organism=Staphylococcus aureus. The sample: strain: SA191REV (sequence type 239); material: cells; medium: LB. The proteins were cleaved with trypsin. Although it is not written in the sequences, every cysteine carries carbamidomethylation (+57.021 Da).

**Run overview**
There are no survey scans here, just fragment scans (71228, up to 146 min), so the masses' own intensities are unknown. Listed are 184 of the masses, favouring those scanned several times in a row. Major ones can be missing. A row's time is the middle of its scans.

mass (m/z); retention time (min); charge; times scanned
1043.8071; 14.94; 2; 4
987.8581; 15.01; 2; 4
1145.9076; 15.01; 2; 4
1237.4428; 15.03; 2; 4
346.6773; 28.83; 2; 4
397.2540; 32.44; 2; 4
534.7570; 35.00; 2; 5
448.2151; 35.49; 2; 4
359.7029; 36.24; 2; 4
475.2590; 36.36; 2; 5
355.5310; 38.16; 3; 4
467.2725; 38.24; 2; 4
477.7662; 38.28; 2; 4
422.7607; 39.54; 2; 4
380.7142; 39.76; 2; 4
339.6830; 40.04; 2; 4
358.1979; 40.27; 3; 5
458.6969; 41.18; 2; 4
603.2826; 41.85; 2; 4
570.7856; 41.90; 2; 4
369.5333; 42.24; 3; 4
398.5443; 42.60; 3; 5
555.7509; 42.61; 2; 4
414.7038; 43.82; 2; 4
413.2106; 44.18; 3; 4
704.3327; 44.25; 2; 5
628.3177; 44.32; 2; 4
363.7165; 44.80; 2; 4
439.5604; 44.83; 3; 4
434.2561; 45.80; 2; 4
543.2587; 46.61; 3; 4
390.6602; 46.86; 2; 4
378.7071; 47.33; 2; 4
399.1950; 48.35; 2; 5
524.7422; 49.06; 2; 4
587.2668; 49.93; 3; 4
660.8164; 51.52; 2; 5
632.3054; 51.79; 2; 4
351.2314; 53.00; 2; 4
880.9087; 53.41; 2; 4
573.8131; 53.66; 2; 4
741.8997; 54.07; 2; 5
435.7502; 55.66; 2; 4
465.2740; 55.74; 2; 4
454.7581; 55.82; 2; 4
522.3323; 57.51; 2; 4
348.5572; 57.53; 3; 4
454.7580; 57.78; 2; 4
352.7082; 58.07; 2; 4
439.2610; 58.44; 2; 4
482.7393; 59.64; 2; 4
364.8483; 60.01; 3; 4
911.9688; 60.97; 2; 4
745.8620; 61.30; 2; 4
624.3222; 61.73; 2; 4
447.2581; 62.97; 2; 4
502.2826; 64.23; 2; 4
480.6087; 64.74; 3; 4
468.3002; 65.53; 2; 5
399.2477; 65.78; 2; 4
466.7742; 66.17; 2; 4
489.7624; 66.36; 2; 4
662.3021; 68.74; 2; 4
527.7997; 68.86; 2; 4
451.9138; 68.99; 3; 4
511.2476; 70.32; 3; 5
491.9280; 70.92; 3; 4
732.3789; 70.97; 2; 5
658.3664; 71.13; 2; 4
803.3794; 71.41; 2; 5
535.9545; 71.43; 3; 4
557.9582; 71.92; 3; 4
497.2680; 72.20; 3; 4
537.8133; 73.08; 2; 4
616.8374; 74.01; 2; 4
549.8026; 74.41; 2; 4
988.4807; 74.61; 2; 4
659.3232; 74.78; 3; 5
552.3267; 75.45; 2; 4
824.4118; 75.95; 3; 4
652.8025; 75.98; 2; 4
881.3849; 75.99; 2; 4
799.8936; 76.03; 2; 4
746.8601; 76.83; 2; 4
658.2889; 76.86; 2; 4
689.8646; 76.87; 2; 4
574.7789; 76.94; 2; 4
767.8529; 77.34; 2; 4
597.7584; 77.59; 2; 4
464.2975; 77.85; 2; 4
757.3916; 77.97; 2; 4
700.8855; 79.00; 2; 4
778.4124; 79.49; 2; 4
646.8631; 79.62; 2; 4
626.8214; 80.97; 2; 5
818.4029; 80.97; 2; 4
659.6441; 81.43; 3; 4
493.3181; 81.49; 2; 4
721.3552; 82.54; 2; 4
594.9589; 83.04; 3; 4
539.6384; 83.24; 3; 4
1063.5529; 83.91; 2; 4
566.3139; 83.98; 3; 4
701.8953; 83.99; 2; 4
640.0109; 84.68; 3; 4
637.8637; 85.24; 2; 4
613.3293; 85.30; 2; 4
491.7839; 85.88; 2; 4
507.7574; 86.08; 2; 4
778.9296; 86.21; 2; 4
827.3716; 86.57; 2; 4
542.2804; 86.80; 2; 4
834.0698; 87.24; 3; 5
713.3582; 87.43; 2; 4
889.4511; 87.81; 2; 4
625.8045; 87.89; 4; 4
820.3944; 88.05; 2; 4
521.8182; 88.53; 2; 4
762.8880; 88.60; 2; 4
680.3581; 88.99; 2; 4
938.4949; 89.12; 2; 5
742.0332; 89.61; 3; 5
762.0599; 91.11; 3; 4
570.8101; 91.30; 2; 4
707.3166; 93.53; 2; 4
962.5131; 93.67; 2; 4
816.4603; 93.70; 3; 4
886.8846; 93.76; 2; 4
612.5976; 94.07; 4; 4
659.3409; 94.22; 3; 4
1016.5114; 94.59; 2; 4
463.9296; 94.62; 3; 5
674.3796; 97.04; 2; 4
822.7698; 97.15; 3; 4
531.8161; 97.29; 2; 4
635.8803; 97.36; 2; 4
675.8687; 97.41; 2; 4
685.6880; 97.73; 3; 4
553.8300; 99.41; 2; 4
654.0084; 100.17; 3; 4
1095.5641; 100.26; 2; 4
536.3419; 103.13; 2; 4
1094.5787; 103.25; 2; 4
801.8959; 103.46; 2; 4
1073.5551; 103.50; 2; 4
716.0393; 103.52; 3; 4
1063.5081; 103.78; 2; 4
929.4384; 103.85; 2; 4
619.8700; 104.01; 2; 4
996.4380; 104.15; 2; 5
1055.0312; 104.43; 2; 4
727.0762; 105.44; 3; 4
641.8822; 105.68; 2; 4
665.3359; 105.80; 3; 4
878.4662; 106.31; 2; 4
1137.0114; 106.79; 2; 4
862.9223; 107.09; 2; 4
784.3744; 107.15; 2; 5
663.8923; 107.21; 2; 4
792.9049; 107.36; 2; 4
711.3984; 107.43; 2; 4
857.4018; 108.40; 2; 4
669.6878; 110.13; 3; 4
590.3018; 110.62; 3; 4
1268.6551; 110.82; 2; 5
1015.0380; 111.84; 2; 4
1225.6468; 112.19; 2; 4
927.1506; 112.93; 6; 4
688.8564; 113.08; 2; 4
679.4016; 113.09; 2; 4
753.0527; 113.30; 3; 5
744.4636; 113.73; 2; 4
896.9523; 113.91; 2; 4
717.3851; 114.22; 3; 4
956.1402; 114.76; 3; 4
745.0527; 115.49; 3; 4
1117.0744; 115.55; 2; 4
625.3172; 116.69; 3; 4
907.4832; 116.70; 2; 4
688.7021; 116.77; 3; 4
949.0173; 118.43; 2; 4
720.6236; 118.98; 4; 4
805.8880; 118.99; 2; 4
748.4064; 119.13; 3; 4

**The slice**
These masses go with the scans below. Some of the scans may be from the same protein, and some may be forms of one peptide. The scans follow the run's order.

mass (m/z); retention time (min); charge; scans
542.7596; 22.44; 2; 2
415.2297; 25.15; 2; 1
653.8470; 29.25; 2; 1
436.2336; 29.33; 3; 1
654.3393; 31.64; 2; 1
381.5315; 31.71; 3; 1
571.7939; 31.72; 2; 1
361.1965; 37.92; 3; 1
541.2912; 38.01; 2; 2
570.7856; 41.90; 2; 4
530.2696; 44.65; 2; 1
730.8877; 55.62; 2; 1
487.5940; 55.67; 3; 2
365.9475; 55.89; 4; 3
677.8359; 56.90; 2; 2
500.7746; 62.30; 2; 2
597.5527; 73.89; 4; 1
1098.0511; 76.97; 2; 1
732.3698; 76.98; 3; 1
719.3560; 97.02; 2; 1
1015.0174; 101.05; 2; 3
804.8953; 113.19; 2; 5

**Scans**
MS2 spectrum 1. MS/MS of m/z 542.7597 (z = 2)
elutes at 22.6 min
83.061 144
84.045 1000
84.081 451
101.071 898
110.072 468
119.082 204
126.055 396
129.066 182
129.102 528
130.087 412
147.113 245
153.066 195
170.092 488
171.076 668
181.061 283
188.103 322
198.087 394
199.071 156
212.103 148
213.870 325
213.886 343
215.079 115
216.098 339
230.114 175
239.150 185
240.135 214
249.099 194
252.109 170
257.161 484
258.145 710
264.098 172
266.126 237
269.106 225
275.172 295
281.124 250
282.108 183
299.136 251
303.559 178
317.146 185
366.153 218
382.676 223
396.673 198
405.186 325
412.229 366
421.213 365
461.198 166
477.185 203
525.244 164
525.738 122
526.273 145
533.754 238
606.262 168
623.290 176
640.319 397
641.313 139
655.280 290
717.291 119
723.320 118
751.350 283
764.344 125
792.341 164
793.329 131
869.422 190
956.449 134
Assignment: QSTQNNHQK (prob. 99%)
Annotation: y1 147.11 | y2 275.17 | y3 412.23 | y4 526.27 | y5 640.32 | y7 869.42 | y8 956.45 | b2 216.10 | b3 317.15 | y1-H2O 129.10 | y1-NH3 130.09 | y2-H2O 257.16 | y2-NH3 258.15 | y5-NH3 623.29 | y6-NH3 751.35 | b2-H2O 198.09 | b2-NH3 199.07 | b3-H2O 299.14 | b6-H2O 655.28 | b7-H2O 792.34 | b7-NH3 793.33 | b7-H2O 2+ 396.67 | b8-NH3 2+ 461.20 | a1 101.07 | a2 188.10 | parent-H2O 2+ 533.75 | int(TQ-H2O) 212.10 | int(TQ) 230.11 | int(NH) 252.11 | int(HQ) 266.13 | int(NNH) 366.15 | imm(Q-NH3) 84.05 | imm(K-NH3) 84.08 | imm(H) 110.07

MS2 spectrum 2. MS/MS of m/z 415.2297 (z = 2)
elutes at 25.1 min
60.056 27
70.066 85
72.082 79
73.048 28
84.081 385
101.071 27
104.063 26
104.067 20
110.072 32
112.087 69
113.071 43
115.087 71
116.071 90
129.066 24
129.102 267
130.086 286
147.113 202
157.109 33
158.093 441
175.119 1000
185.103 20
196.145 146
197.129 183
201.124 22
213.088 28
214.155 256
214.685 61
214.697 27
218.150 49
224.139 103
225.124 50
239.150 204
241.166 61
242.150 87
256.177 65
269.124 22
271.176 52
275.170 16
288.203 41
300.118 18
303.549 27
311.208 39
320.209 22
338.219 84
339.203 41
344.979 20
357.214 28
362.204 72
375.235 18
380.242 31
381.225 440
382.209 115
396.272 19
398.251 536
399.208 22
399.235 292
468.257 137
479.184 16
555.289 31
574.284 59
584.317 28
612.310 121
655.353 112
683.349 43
Assignment: VRPDSGAK (prob. 98%)
Annotation: y1 147.11 | y2 218.15 | y3 275.17 | y4 362.20 | y6 574.28 | b2 256.18 | b4 468.26 | b5 555.29 | b6 612.31 | b7 683.35 | y1-H2O 129.10 | y1-NH3 130.09 | y2-NH3 201.12 | b2-NH3 239.15 | a6 584.32 | a7 655.35 | int(PDS) 300.12 | imm(P) 70.07 | imm(V) 72.08 | imm(K-NH3) 84.08 | imm(R-NH3) 112.09

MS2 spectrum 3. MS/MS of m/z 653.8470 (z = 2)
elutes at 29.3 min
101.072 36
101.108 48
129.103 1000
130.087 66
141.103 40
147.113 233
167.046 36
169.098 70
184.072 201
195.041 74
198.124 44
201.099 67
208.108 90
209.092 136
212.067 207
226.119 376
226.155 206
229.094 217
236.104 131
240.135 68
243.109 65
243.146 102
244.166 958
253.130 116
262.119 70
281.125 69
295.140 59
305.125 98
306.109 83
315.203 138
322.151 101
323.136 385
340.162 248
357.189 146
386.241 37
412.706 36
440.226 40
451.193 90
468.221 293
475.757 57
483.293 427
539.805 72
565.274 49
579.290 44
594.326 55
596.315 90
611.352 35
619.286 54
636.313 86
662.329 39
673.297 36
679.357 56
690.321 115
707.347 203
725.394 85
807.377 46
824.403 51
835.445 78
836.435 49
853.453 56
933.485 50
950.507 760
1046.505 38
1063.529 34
Assignment: NNKPQNQPAAPK (prob. 99%)
Annotation: y1 147.11 | y2 244.17 | y3 315.20 | y4 386.24 | y5 483.29 | y6 611.35 | y7 725.39 | y8 853.45 | y9 950.51 | y9 2+ 475.76 | y10 2+ 539.81 | b2 229.09 | b3 357.19 | b7 824.40 | b7 2+ 412.71 | b10 1063.53 | y1-H2O 129.10 | y1-NH3 130.09 | y2-H2O 226.16 | y6-NH3 594.33 | y8-NH3 836.44 | y9-NH3 933.49 | b2-NH3 212.07 | b3-NH3 340.16 | b5-NH3 565.27 | b7-NH3 807.38 | b10-NH3 1046.51 | a2 201.10 | int(PA-CO) 141.10 | int(PA) 169.10 | int(PQ-CO) 198.12 | int(PQ) 226.12 | int(PAA) 240.14 | int(QN) 243.11 | int(NK) 243.15 | int(PQNQ) 468.22 | int(PQNQPA) 636.31 | imm(Q) 101.07 | imm(K) 101.11

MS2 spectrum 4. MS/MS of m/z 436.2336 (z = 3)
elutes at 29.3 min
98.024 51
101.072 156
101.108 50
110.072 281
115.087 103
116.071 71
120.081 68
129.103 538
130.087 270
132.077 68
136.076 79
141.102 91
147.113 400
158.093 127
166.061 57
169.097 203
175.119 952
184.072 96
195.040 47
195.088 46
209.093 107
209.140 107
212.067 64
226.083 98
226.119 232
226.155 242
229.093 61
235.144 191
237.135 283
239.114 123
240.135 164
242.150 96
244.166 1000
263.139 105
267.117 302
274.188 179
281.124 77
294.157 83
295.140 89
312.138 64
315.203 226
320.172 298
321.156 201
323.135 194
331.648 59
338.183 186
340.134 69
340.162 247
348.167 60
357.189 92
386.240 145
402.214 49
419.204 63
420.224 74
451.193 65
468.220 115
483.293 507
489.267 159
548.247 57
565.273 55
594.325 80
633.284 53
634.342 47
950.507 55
Same neutral mass as scan 3, at another charge and at about the same time. Recurring here: that scan's b2, b3, y1, y2, y3, y4, y5 and y9.
Assignment: NNKPQNQPAAPK (prob. 99%)
Annotation: y1 147.11 | y2 244.17 | y3 315.20 | y4 386.24 | y5 483.29 | y5 2+ 242.15 | y9 950.51 | b2 229.09 | b3 357.19 | y1-H2O 129.10 | y1-NH3 130.09 | y2-H2O 226.16 | y6-NH3 594.33 | b2-NH3 212.07 | b3-NH3 340.16 | b5-NH3 565.27 | int(PAA) 240.14 | int(PQNQ) 468.22 | imm(Q) 101.07 | imm(K) 101.11

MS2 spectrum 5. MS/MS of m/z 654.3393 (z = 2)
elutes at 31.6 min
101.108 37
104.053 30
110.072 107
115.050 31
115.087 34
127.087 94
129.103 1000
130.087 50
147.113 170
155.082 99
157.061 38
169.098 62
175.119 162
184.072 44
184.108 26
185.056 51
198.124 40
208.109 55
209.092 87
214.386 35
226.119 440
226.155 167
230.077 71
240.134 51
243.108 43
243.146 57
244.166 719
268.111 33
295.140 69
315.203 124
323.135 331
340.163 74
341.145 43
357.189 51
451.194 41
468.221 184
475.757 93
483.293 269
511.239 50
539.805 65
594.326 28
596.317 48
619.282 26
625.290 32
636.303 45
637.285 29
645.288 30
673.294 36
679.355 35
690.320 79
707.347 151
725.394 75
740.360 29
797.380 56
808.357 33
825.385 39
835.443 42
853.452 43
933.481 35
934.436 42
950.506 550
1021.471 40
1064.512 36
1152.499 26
Against scan 3, the neutral mass is about 0.98 Da heavier. The peaks in common include that scan's y2, y3, y5, y7, y8, y9, y9 2+ and y10 2+. Moved by the same mass: that scan's b2 to 230.08, b7 to 825.39, b10 to 1064.51.
Assignment: NN[+0.9840]KPQNQPAAPK (prob. 65%) or N[+0.9840]NKPQNQPAAPK (prob. 30%)
The site of the modification is ambiguous.
Annotation, taking the likeliest candidate: y1 147.11 | y2 244.17 | y3 315.20 | y5 483.29 | y7 725.39 | y8 853.45 | y9 950.51 | y9 2+ 475.76 | y10 2+ 539.81 | b2 230.08 | b7 825.39 | b10 1064.51 | y1-H2O 129.10 | y1-NH3 130.09 | y2-H2O 226.16 | y6-NH3 594.33 | y9-NH3 933.48 | b3-H2O 340.16 | b3-NH3 341.15 | b7-NH3 808.36 | int(PAA) 240.13 | int(PQNQ) 468.22 | imm(K) 101.11

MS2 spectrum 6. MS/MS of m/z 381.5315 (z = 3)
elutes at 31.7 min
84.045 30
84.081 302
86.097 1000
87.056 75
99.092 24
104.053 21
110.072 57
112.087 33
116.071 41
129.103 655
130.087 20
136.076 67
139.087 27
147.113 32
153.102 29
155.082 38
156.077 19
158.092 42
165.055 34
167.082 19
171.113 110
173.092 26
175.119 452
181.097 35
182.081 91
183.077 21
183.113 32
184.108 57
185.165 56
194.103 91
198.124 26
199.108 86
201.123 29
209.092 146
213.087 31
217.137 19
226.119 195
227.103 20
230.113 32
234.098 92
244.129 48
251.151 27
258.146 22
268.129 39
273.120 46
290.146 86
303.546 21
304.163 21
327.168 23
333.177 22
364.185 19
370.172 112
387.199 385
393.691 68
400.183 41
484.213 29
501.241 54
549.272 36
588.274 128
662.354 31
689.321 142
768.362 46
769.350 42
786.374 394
Assignment: IDKPTSNPDR (prob. 99%)
Annotation: y1 175.12 | y2 290.15 | y3 387.20 | y3 2+ 194.10 | y4 501.24 | y5 588.27 | y6 689.32 | y7 786.37 | y7 2+ 393.69 | y1-NH3 158.09 | y2-NH3 273.12 | y3-NH3 370.17 | y4-NH3 484.21 | y7-H2O 768.36 | y7-NH3 769.35 | a2 201.12 | int(PT-CO) 171.11 | int(PT-H2O) 181.10 | int(PT) 199.11 | int(PD) 213.09 | int(DK) 244.13 | int(PTSN) 400.18 | imm(K-NH3) 84.08 | imm(L/I) 86.10 | imm(N) 87.06 | imm(R-NH3) 112.09

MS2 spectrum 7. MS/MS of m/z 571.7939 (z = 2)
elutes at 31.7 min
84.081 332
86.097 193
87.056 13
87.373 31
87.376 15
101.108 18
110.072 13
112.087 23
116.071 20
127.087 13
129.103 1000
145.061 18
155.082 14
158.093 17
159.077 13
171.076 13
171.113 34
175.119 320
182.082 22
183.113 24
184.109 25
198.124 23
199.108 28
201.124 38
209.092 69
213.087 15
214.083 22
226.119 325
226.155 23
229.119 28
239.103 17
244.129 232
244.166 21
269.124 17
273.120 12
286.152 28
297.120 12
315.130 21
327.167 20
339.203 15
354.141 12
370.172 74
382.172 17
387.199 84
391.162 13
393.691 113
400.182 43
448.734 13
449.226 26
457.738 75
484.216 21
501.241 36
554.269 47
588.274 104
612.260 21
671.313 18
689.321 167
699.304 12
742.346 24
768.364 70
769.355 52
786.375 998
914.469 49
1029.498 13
Same neutral mass as scan 6, at another charge and at about the same time. Shared peaks include that scan's y1, y3, y4, y5, y6, y7 and y7 2+.
Assignment: IDKPTSNPDR (prob. 99%)
Annotation: y1 175.12 | y3 387.20 | y4 501.24 | y5 588.27 | y6 689.32 | y7 786.38 | y7 2+ 393.69 | y8 914.47 | y8 2+ 457.74 | y9 1029.50 | b2 229.12 | y1-NH3 158.09 | y2-NH3 273.12 | y3-NH3 370.17 | y4-NH3 484.22 | y6-H2O 671.31 | y7-H2O 768.36 | y7-NH3 769.36 | y8-H2O 2+ 448.73 | y8-NH3 2+ 449.23 | b3-H2O 339.20 | a2 201.12 | int(PT-CO) 171.11 | int(PT) 199.11 | int(PD) 213.09 | int(KP) 226.16 | int(DK) 244.13 | int(PTSN) 400.18 | int(PTSNPD) 612.26 | imm(K-NH3) 84.08 | imm(L/I) 86.10 | imm(N) 87.06 | imm(K) 101.11 | imm(R-NH3) 112.09

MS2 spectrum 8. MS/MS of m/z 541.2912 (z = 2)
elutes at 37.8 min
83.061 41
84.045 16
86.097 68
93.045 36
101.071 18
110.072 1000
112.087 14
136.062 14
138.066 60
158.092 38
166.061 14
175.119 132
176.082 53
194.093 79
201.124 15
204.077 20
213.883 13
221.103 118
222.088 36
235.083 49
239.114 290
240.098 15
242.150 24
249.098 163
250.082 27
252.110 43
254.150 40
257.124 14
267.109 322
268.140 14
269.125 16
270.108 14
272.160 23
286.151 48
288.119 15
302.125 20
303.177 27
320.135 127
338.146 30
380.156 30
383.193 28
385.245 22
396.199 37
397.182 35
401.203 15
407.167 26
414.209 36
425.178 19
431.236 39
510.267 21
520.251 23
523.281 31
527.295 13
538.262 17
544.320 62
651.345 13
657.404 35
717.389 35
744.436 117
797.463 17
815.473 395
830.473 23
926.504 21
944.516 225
Assignment: HEASIIQQR (prob. 99%)
Annotation: y1 175.12 | y2 303.18 | y3 431.24 | y4 544.32 | y5 657.40 | y6 744.44 | y7 815.47 | y8 944.52 | b2 267.11 | b3 338.15 | b4 425.18 | b5 538.26 | b6 651.35 | y1-NH3 158.09 | y2-NH3 286.15 | y3-NH3 414.21 | y4-NH3 527.30 | y7-H2O 797.46 | y8-H2O 926.50 | b2-H2O 249.10 | b3-H2O 320.14 | b4-H2O 407.17 | b5-H2O 520.25 | a2 239.11 | a4 397.18 | a5 510.27 | int(SI) 201.12 | int(IQ) 242.15 | int(ASI-H2O) 254.15 | int(QQ) 257.12 | int(EAS-H2O) 270.11 | int(ASI) 272.16 | int(EAS) 288.12 | int(ASII) 385.25 | int(EASI) 401.20 | imm(E-H2O) 84.05 | imm(L/I) 86.10 | imm(Q) 101.07 | imm(H) 110.07 | imm(R-NH3) 112.09

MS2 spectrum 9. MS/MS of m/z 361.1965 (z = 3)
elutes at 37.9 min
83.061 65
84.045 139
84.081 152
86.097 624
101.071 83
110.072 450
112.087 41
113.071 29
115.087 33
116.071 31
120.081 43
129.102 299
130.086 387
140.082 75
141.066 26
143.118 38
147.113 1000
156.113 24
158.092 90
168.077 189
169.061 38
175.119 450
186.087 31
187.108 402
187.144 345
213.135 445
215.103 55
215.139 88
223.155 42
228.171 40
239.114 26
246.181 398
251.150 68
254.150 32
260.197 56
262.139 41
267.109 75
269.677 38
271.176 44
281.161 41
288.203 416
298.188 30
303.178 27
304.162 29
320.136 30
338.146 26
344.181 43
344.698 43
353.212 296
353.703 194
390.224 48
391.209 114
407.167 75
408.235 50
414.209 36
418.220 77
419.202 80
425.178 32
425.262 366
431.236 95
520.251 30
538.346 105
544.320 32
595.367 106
The same neutral mass as scan 8, at another charge and at about the same time. The peaks in common include scan 8's b2, b3, b4, y1, y2, y3 and y4.
Assignment: HEASIIQQR (prob. 99%)
Annotation: y1 175.12 | y2 303.18 | y3 431.24 | y4 544.32 | b2 267.11 | b3 338.15 | b4 425.18 | y1-NH3 158.09 | y3-NH3 414.21 | b3-H2O 320.14 | b4-H2O 407.17 | b5-H2O 520.25 | a2 239.11 | imm(E-H2O) 84.05 | imm(L/I) 86.10 | imm(Q) 101.07 | imm(H) 110.07 | imm(R-NH3) 112.09

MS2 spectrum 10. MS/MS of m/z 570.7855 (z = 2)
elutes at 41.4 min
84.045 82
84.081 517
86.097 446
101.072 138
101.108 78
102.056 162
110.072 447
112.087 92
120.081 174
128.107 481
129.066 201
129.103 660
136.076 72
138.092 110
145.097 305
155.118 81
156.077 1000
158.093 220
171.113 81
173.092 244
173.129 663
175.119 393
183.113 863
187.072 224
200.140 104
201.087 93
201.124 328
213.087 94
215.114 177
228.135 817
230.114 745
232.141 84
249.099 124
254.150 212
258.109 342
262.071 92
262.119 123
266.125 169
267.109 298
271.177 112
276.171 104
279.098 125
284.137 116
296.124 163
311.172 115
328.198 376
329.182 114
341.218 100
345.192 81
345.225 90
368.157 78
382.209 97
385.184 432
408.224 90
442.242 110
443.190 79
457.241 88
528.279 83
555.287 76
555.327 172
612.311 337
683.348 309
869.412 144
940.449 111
Assignment: VTAGEAGGITQH (prob. 99%)
Annotation: y1 156.08 | y2 284.14 | y3 385.18 | y5 555.29 | y6 612.31 | y7 683.35 | y9 869.41 | y10 940.45 | b2 201.12 | b4 329.18 | y2-H2O 266.13 | y2-NH3 267.11 | y3-NH3 368.16 | b2-H2O 183.11 | b3-H2O 254.15 | b4-H2O 311.17 | a2 173.13 | int(GGI) 228.14 | int(TAG) 230.11 | int(AGE) 258.11 | imm(E-H2O) 84.05 | imm(L/I) 86.10 | imm(Q) 101.07 | imm(E) 102.06 | imm(H) 110.07

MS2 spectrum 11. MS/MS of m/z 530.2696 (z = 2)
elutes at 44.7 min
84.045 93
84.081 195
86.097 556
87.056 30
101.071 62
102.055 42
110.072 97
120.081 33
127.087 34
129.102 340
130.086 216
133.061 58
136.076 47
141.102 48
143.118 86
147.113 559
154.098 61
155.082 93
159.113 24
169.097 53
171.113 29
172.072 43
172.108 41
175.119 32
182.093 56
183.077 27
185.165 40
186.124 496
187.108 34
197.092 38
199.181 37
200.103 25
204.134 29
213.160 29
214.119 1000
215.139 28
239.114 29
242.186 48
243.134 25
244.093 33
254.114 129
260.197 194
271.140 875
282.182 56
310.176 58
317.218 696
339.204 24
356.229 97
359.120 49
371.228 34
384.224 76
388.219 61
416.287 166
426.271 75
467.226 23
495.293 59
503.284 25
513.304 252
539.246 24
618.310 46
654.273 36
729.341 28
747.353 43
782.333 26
Assignment: QALEDDQIK (prob. 99%)
Annotation: y1 147.11 | y2 260.20 | y4 503.28 | y5 618.31 | y6 747.35 | b2 200.10 | y1-H2O 129.10 | y1-NH3 130.09 | y2-H2O 242.19 | y3-NH3 371.23 | y6-H2O 729.34 | b2-H2O 182.09 | b2-NH3 183.08 | b5-H2O 539.25 | b6-H2O 654.27 | b7-H2O 782.33 | a1 101.07 | a2 172.11 | int(DDQ) 359.12 | imm(E-H2O) 84.05 | imm(K-NH3) 84.08 | imm(L/I) 86.10 | imm(E) 102.06

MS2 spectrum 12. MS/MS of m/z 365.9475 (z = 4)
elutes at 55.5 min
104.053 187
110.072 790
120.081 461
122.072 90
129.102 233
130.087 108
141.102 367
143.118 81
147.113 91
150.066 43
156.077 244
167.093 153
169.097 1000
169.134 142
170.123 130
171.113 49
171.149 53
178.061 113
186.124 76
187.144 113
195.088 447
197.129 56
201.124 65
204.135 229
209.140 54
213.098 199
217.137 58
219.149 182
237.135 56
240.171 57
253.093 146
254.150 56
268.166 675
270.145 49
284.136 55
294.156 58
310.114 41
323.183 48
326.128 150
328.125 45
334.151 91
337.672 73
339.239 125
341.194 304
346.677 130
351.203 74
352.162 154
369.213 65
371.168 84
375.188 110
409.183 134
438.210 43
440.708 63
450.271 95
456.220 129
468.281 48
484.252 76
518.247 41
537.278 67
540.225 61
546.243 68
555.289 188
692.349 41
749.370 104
Assignment: PAVVTIMGHVDHGK (prob. 98%)
Annotation: y1 147.11 | y2 204.14 | y3 341.19 | y4 456.22 | y5 555.29 | y6 692.35 | y6 2+ 346.68 | y7 749.37 | y7 2+ 375.19 | y8 2+ 440.71 | b2 169.10 | b3 268.17 | b5 468.28 | y1-H2O 129.10 | y1-NH3 130.09 | y2-H2O 186.12 | y3-H2O 323.18 | y4-H2O 438.21 | y5-H2O 537.28 | y6-H2O 2+ 337.67 | b5-H2O 450.27 | a2 141.10 | a3 240.17 | int(AV-CO) 143.12 | int(GH-CO) 167.09 | int(AV) 171.11 | int(GH) 195.09 | int(VT) 201.12 | int(HV-CO) 209.14 | int(HV) 237.14 | int(DH) 253.09 | int(GHV) 294.16 | int(DHG) 310.11 | int(MGH) 326.13 | int(HVD) 352.16 | int(GHVD) 409.18 | imm(M) 104.05 | imm(H) 110.07

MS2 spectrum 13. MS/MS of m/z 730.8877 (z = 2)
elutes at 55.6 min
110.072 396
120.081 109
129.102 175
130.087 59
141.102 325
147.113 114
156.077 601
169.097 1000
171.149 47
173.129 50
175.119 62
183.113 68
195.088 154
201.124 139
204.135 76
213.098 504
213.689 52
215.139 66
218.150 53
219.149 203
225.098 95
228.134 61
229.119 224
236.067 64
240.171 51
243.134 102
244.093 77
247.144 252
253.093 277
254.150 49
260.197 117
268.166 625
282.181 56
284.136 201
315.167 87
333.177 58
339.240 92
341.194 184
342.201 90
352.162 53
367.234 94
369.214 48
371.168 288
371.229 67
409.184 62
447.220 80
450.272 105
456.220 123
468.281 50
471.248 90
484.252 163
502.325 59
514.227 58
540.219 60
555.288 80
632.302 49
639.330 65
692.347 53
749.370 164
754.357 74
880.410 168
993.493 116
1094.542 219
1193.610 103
The same neutral mass as scan 12, at another charge and at about the same time. Recurring here: that scan's b5, y1, y2, y3, y4, y5, y6 and y7.
Assignment: PAVVTIMGHVDHGK (prob. 99%)
Annotation: y1 147.11 | y2 204.14 | y3 341.19 | y4 456.22 | y5 555.29 | y6 692.35 | y7 749.37 | y8 880.41 | y9 993.49 | y10 1094.54 | y11 1193.61 | b2 169.10 | b3 268.17 | b4 367.23 | b5 468.28 | y1-H2O 129.10 | y1-NH3 130.09 | b5-H2O 450.27 | a2 141.10 | a3 240.17 | a4 339.24 | int(VT-CO) 173.13 | int(VT-H2O) 183.11 | int(GH) 195.09 | int(VT) 201.12 | int(TI) 215.14 | int(DH-CO) 225.10 | int(DH) 253.09 | int(HVD) 352.16 | int(AVVT) 371.23 | int(GHVD) 409.18 | imm(H) 110.07

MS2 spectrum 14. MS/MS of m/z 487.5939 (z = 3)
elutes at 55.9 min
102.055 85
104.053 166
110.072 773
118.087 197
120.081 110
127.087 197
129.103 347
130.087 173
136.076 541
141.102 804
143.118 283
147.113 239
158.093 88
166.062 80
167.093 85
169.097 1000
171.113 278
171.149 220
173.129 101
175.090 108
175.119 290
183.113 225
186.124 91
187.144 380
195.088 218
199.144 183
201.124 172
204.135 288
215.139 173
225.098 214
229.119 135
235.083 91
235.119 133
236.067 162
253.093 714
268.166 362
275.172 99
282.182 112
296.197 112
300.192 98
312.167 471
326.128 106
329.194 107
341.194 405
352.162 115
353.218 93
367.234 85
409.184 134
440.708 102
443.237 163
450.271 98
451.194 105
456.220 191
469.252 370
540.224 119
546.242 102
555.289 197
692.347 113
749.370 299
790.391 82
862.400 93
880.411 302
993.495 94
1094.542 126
The same neutral mass as scan 13, at another charge and at about the same time. Shared peaks include that scan's y3, y4, y5, y6, y7, y8, y9 and y10.
Assignment: PAVVTIMGHVDHGK (prob. 99%)
Annotation: y1 147.11 | y2 204.14 | y3 341.19 | y4 456.22 | y5 555.29 | y6 692.35 | y7 749.37 | y8 880.41 | y8 2+ 440.71 | y9 993.50 | y10 1094.54 | b2 169.10 | b3 268.17 | b4 367.23 | y1-H2O 129.10 | y1-NH3 130.09 | y2-H2O 186.12 | y8-H2O 862.40 | b5-H2O 450.27 | a2 141.10 | int(AV-CO) 143.12 | int(GH-CO) 167.09 | int(AV) 171.11 | int(VV-CO) 171.15 | int(VT-CO) 173.13 | int(VT-H2O) 183.11 | int(TI-CO) 187.14 | int(GH) 195.09 | int(VV) 199.14 | int(VT) 201.12 | int(TI) 215.14 | int(DH-CO) 225.10 | int(DH) 253.09 | int(VVT-H2O) 282.18 | int(VVT) 300.19 | int(MGH) 326.13 | int(HVD) 352.16 | int(GHVD) 409.18 | imm(M) 104.05 | imm(H) 110.07

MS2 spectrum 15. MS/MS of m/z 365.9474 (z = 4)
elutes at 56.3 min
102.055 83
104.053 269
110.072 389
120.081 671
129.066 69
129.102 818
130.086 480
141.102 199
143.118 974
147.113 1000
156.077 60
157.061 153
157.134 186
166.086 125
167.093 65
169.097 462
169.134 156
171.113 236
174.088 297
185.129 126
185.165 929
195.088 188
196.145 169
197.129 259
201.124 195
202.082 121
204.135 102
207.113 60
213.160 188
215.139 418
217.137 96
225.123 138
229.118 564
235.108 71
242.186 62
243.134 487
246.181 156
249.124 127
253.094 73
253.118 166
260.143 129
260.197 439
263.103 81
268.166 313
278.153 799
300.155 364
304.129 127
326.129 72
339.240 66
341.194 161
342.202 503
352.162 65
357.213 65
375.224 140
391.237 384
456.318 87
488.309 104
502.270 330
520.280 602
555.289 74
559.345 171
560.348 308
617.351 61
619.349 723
Same neutral mass as scan 13, at another charge. Shared peaks include that scan's b2, b3, y1, y2, y3 and y5.
Assignment: PAVVTIMGHVDHGK (prob. 65%)
Annotation: y1 147.11 | y2 204.14 | y3 341.19 | y5 555.29 | b2 169.10 | b3 268.17 | y1-H2O 129.10 | y1-NH3 130.09 | a2 141.10 | imm(M) 104.05 | imm(H) 110.07

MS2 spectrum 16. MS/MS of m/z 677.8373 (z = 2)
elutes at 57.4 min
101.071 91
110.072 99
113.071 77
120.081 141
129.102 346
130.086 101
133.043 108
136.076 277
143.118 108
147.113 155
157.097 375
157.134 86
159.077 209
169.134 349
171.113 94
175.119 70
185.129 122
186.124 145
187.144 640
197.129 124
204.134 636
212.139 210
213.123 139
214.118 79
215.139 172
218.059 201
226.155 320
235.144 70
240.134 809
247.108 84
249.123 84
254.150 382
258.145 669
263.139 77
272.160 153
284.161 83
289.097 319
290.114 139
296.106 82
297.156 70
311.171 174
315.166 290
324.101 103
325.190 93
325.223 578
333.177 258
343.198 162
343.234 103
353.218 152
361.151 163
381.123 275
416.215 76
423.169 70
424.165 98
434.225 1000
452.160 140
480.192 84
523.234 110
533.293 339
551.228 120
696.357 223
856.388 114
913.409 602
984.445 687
Assignment: VGTIAGCYVTEGK (prob. 99%)
Annotation: y1 147.11 | y2 204.13 | y3 333.18 | y4 434.23 | y5 533.29 | y6 696.36 | y7 856.39 | y8 913.41 | y9 984.45 | b2 157.10 | b3 258.15 | y1-NH3 130.09 | y2-H2O 186.12 | y3-H2O 315.17 | y4-H2O 416.22 | b3-H2O 240.13 | b4-H2O 353.22 | a2 129.10 | int(IA-CO) 157.13 | int(GT) 159.08 | int(IA) 185.13 | int(TI-CO) 187.14 | int(TI-H2O) 197.13 | int(TI) 215.14 | int(GC) 218.06 | int(YV-CO) 235.14 | int(GTI-H2O) 254.15 | int(YV) 263.14 | int(GTI) 272.16 | int(AGC) 289.10 | int(CY-CO) 296.11 | int(CY) 324.10 | int(GTIA) 343.20 | int(GCY) 381.12 | int(CYV) 423.17 | int(AGCY) 452.16 | int(GCYV) 480.19 | imm(C(cam)) 133.04 | imm(Y) 136.08

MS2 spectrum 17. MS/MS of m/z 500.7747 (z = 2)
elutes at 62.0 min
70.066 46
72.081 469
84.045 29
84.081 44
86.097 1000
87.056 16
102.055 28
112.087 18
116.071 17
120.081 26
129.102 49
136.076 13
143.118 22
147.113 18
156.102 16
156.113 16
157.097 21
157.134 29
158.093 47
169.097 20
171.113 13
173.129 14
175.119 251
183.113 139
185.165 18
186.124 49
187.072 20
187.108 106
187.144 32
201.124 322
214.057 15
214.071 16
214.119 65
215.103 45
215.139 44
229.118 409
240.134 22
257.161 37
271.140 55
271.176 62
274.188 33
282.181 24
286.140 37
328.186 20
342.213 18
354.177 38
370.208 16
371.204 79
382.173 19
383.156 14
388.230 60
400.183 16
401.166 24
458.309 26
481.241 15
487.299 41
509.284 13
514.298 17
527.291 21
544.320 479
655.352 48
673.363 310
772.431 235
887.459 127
Assignment: IDVEGVNVR (prob. 99%)
Annotation: y1 175.12 | y2 274.19 | y3 388.23 | y4 487.30 | y5 544.32 | y6 673.36 | y7 772.43 | y8 887.46 | b2 229.12 | b3 328.19 | y1-NH3 158.09 | y2-NH3 257.16 | y3-NH3 371.20 | y5-NH3 527.29 | y6-H2O 655.35 | a2 201.12 | int(GV-CO) 129.10 | int(GV) 157.10 | int(VN-CO) 186.12 | int(EG) 187.07 | int(DV-CO) 187.11 | int(VN) 214.12 | int(DV) 215.10 | int(GVN) 271.14 | int(VEG) 286.14 | int(GVNV) 370.21 | int(EGVN) 400.18 | int(DVEG) 401.17 | imm(V) 72.08 | imm(E-H2O) 84.05 | imm(L/I) 86.10 | imm(N) 87.06 | imm(E) 102.06 | imm(R-NH3) 112.09

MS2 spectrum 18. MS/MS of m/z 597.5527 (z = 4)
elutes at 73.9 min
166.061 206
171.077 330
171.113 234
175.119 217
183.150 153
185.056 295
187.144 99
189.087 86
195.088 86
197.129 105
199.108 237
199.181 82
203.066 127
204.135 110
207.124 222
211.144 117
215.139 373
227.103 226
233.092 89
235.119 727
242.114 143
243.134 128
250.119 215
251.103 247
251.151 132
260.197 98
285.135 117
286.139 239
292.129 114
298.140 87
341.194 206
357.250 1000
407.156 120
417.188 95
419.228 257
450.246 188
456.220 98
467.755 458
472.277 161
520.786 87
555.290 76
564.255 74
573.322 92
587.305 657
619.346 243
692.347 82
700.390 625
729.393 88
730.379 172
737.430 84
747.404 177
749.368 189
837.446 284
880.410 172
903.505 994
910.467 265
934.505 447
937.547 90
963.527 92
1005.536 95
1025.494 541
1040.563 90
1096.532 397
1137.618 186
Assignment: DDPEAIERPAVVTIMGHVDHGK selected as M+1 (prob. 90%)
Annotation: y2 204.14 | y3 341.19 | y4 456.22 | y5 555.29 | y6 692.35 | y7 749.37 | y8 880.41 | a2 203.07

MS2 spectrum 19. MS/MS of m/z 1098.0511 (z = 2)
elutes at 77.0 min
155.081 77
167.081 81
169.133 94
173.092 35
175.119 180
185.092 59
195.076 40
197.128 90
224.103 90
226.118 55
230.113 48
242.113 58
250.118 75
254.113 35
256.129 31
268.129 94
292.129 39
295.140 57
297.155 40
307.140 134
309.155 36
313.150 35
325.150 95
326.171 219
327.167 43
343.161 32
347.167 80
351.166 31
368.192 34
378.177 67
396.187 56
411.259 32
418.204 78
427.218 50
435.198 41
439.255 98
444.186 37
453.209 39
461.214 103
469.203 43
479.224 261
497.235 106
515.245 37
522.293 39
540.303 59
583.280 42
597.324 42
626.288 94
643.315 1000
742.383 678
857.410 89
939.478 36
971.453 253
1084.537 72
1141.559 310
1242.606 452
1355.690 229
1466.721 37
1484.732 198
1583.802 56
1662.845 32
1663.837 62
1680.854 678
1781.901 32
Assignment: TAGPSTPVEITGINDVPQAGDR (prob. 99%)
Annotation: y1 175.12 | y3 347.17 | y4 418.20 | y6 643.32 | y7 742.38 | y8 857.41 | y9 971.45 | y10 1084.54 | y11 1141.56 | y12 1242.61 | y13 1355.69 | y14 1484.73 | y15 1583.80 | y16 1680.85 | y17 1781.90 | b2 173.09 | b3 230.11 | b4 327.17 | b6 515.25 | y6-NH3 626.29 | y14-H2O 1466.72 | y16-H2O 1662.85 | y16-NH3 1663.84 | b2-H2O 155.08 | b4-H2O 309.16 | b5-H2O 396.19 | b6-H2O 497.24 | int(PS-H2O) 167.08 | int(PV-CO) 169.13 | int(PS) 185.09 | int(PV) 197.13 | int(GPS-H2O) 224.10 | int(PQ) 226.12 | int(GPS) 242.11 | int(PQA) 297.16 | int(AGPS) 313.15 | int(PVE) 326.17 | int(IND) 343.16 | int(TPVE) 427.22 | int(PVEI) 439.26 | int(PQAGD) 469.20 | int(PVEIT) 540.30 | int(PVEITG) 597.32

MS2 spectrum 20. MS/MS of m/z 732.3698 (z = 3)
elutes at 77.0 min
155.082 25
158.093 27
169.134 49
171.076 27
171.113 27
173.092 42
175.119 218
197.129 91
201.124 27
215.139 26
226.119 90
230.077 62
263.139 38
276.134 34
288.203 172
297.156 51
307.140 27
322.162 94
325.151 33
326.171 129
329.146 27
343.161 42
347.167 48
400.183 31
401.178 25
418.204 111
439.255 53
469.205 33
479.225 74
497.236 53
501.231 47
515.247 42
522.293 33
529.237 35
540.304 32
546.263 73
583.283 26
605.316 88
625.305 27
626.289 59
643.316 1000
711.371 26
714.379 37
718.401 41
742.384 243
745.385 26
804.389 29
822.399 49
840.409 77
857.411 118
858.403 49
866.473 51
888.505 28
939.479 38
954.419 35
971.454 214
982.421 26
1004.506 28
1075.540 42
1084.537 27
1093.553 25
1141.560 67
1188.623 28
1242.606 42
Same neutral mass as scan 19, in a different charge state and at about the same time. The peaks in common include that scan's y4, y6, y7, y8, y9, y10, y11 and y12.
Assignment: TAGPSTPVEITGINDVPQAGDR (prob. 99%)
Annotation: y1 175.12 | y3 347.17 | y4 418.20 | y5 546.26 | y6 643.32 | y6 2+ 322.16 | y7 742.38 | y8 857.41 | y9 971.45 | y10 1084.54 | y11 1141.56 | y12 1242.61 | b2 173.09 | b6 515.25 | b8 711.37 | b9 840.41 | y1-NH3 158.09 | y4-NH3 401.18 | y5-NH3 529.24 | y6-H2O 625.31 | y6-NH3 626.29 | y9-NH3 954.42 | b2-H2O 155.08 | b6-H2O 497.24 | b9-H2O 822.40 | b12-H2O 1093.55 | int(PV-CO) 169.13 | int(GI) 171.11 | int(PV) 197.13 | int(IT) 215.14 | int(PQ) 226.12 | int(ND) 230.08 | int(PQA) 297.16 | int(PVE) 326.17 | int(NDV) 329.15 | int(IND) 343.16 | int(GIND) 400.18 | int(PVEI) 439.26 | int(PQAGD) 469.21 | int(PVEIT) 540.30

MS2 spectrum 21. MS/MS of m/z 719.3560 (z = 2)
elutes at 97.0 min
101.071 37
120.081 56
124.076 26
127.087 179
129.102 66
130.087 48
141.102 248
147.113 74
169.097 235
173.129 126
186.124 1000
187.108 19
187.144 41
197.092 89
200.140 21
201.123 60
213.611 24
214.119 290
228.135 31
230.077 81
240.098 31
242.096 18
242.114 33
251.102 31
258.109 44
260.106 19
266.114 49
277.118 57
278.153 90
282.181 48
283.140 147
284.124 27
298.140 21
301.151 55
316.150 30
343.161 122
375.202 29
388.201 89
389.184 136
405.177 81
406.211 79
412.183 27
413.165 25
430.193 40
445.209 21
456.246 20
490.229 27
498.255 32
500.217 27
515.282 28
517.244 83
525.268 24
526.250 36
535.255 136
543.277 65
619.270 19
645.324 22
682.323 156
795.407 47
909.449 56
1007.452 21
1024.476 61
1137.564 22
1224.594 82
Assignment: NVSLDNLFEQMK (prob. 99%)
Annotation: y1 147.11 | y2 278.15 | y3 406.21 | y4 535.26 | y5 682.32 | y6 795.41 | y7 909.45 | y8 1024.48 | y9 1137.56 | y10 1224.59 | b2 214.12 | b3 301.15 | y1-H2O 129.10 | y1-NH3 130.09 | y3-H2O 388.20 | y3-NH3 389.18 | y4-H2O 517.24 | y8-NH3 1007.45 | b2-NH3 197.09 | b3-H2O 283.14 | b3-NH3 284.12 | a2 186.12 | int(VS-H2O) 169.10 | int(SL-CO) 173.13 | int(VS) 187.11 | int(NL-CO) 200.14 | int(SL) 201.12 | int(NL) 228.14 | int(DN) 230.08 | int(EQ-H2O) 240.10 | int(EQ) 258.11 | int(QM) 260.11 | int(FE) 277.12 | int(SLD-H2O) 298.14 | int(SLD) 316.15 | int(LDN) 343.16 | int(NLF) 375.20 | int(FEQ) 405.18 | int(SLDN) 430.19 | int(LDNL) 456.25 | int(DNLF) 490.23 | imm(Q) 101.07 | imm(F) 120.08

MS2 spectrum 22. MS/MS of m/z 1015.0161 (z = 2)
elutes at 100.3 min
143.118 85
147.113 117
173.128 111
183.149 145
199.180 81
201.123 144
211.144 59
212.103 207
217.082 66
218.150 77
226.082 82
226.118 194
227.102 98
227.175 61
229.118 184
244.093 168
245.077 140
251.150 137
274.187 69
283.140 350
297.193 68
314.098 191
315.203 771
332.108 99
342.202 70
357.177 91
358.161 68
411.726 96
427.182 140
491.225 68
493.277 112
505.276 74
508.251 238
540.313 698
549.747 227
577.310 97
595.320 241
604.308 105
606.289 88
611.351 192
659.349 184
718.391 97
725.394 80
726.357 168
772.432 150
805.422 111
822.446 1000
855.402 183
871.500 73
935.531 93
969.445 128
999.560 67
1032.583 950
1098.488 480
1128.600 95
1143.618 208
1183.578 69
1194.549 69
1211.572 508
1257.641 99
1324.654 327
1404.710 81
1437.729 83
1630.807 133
Assignment: GLLDPEFEEQVIGQAEVR (prob. 90%)
Annotation: y2 274.19 | y6 659.35 | y7 772.43 | y8 871.50 | y9 999.56 | y10 1128.60 | y11 1257.64 | y12 1404.71 | y14 1630.81 | a2 143.12

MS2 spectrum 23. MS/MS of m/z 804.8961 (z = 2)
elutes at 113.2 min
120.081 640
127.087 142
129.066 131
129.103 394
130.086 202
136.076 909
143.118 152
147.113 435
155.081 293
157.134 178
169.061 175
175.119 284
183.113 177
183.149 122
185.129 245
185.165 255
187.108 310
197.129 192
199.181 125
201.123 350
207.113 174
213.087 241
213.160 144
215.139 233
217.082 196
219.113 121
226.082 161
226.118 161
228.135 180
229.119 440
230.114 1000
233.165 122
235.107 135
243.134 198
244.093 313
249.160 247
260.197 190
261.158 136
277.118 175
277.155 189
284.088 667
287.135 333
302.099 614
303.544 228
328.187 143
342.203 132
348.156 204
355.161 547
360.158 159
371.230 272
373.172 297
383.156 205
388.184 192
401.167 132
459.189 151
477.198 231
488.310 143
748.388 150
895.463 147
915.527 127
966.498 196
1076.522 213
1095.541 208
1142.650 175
Assignment: EGDVIEAFEMVEIK (prob. 99%)
Annotation: y1 147.11 | y2 260.20 | y4 488.31 | y6 748.39 | y7 895.46 | y8 966.50 | y9 1095.54 | b3 302.10 | b4 401.17 | y1-H2O 129.10 | y1-NH3 130.09 | y3-H2O 371.23 | b2-H2O 169.06 | b3-H2O 284.09 | b4-H2O 383.16 | a4 373.17 | int(DVI) 328.19 | int(VIE) 342.20 | int(EAF) 348.16 | int(EMV) 360.16 | int(EAFE) 477.20 | imm(F) 120.08

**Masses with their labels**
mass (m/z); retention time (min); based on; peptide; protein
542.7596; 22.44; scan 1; QSTQNNHQK; infB
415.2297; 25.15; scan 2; VRPDSGAK; infB
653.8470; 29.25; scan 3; NNKPQNQPAAPK; infB
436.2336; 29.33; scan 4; NNKPQNQPAAPK; infB
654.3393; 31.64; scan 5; NN[+0.9840]KPQNQPAAPK (site uncertain); infB
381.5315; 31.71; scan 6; IDKPTSNPDR; infB
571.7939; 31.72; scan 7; IDKPTSNPDR; infB
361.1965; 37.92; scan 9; HEASIIQQR; a variant or close relative of infB
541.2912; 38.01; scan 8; HEASIIQQR; a variant or close relative of infB
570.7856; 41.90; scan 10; VTAGEAGGITQH; infB
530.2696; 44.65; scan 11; QALEDDQIK; infB
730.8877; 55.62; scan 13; PAVVTIMGHVDHGK; infB
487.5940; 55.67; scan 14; PAVVTIMGHVDHGK; infB
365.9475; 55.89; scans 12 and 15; PAVVTIMGHVDHGK; infB
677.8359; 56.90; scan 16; VGTIAGCYVTEGK; infB
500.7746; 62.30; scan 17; IDVEGVNVR; infB
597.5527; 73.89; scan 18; DDPEAIERPAVVTIMGHVDHGK selected as M+1; infB
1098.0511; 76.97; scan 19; TAGPSTPVEITGINDVPQAGDR; infB
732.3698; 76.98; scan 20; TAGPSTPVEITGINDVPQAGDR; infB
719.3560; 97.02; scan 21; NVSLDNLFEQMK; infB
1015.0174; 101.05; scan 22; GLLDPEFEEQVIGQAEVR; infB
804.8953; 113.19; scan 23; EGDVIEAFEMVEIK; infB

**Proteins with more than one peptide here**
- Scans 1, 2, 3, 4, 5, 6, 7, 8, 9, 10, 11, 12, 13, 14, 16, 17, 18, 19, 20, 21, 22 and 23: 15 peptides of Translation initiation factor IF-2 (infB, P65133) or of its close relatives. Scan 15 may belong here too.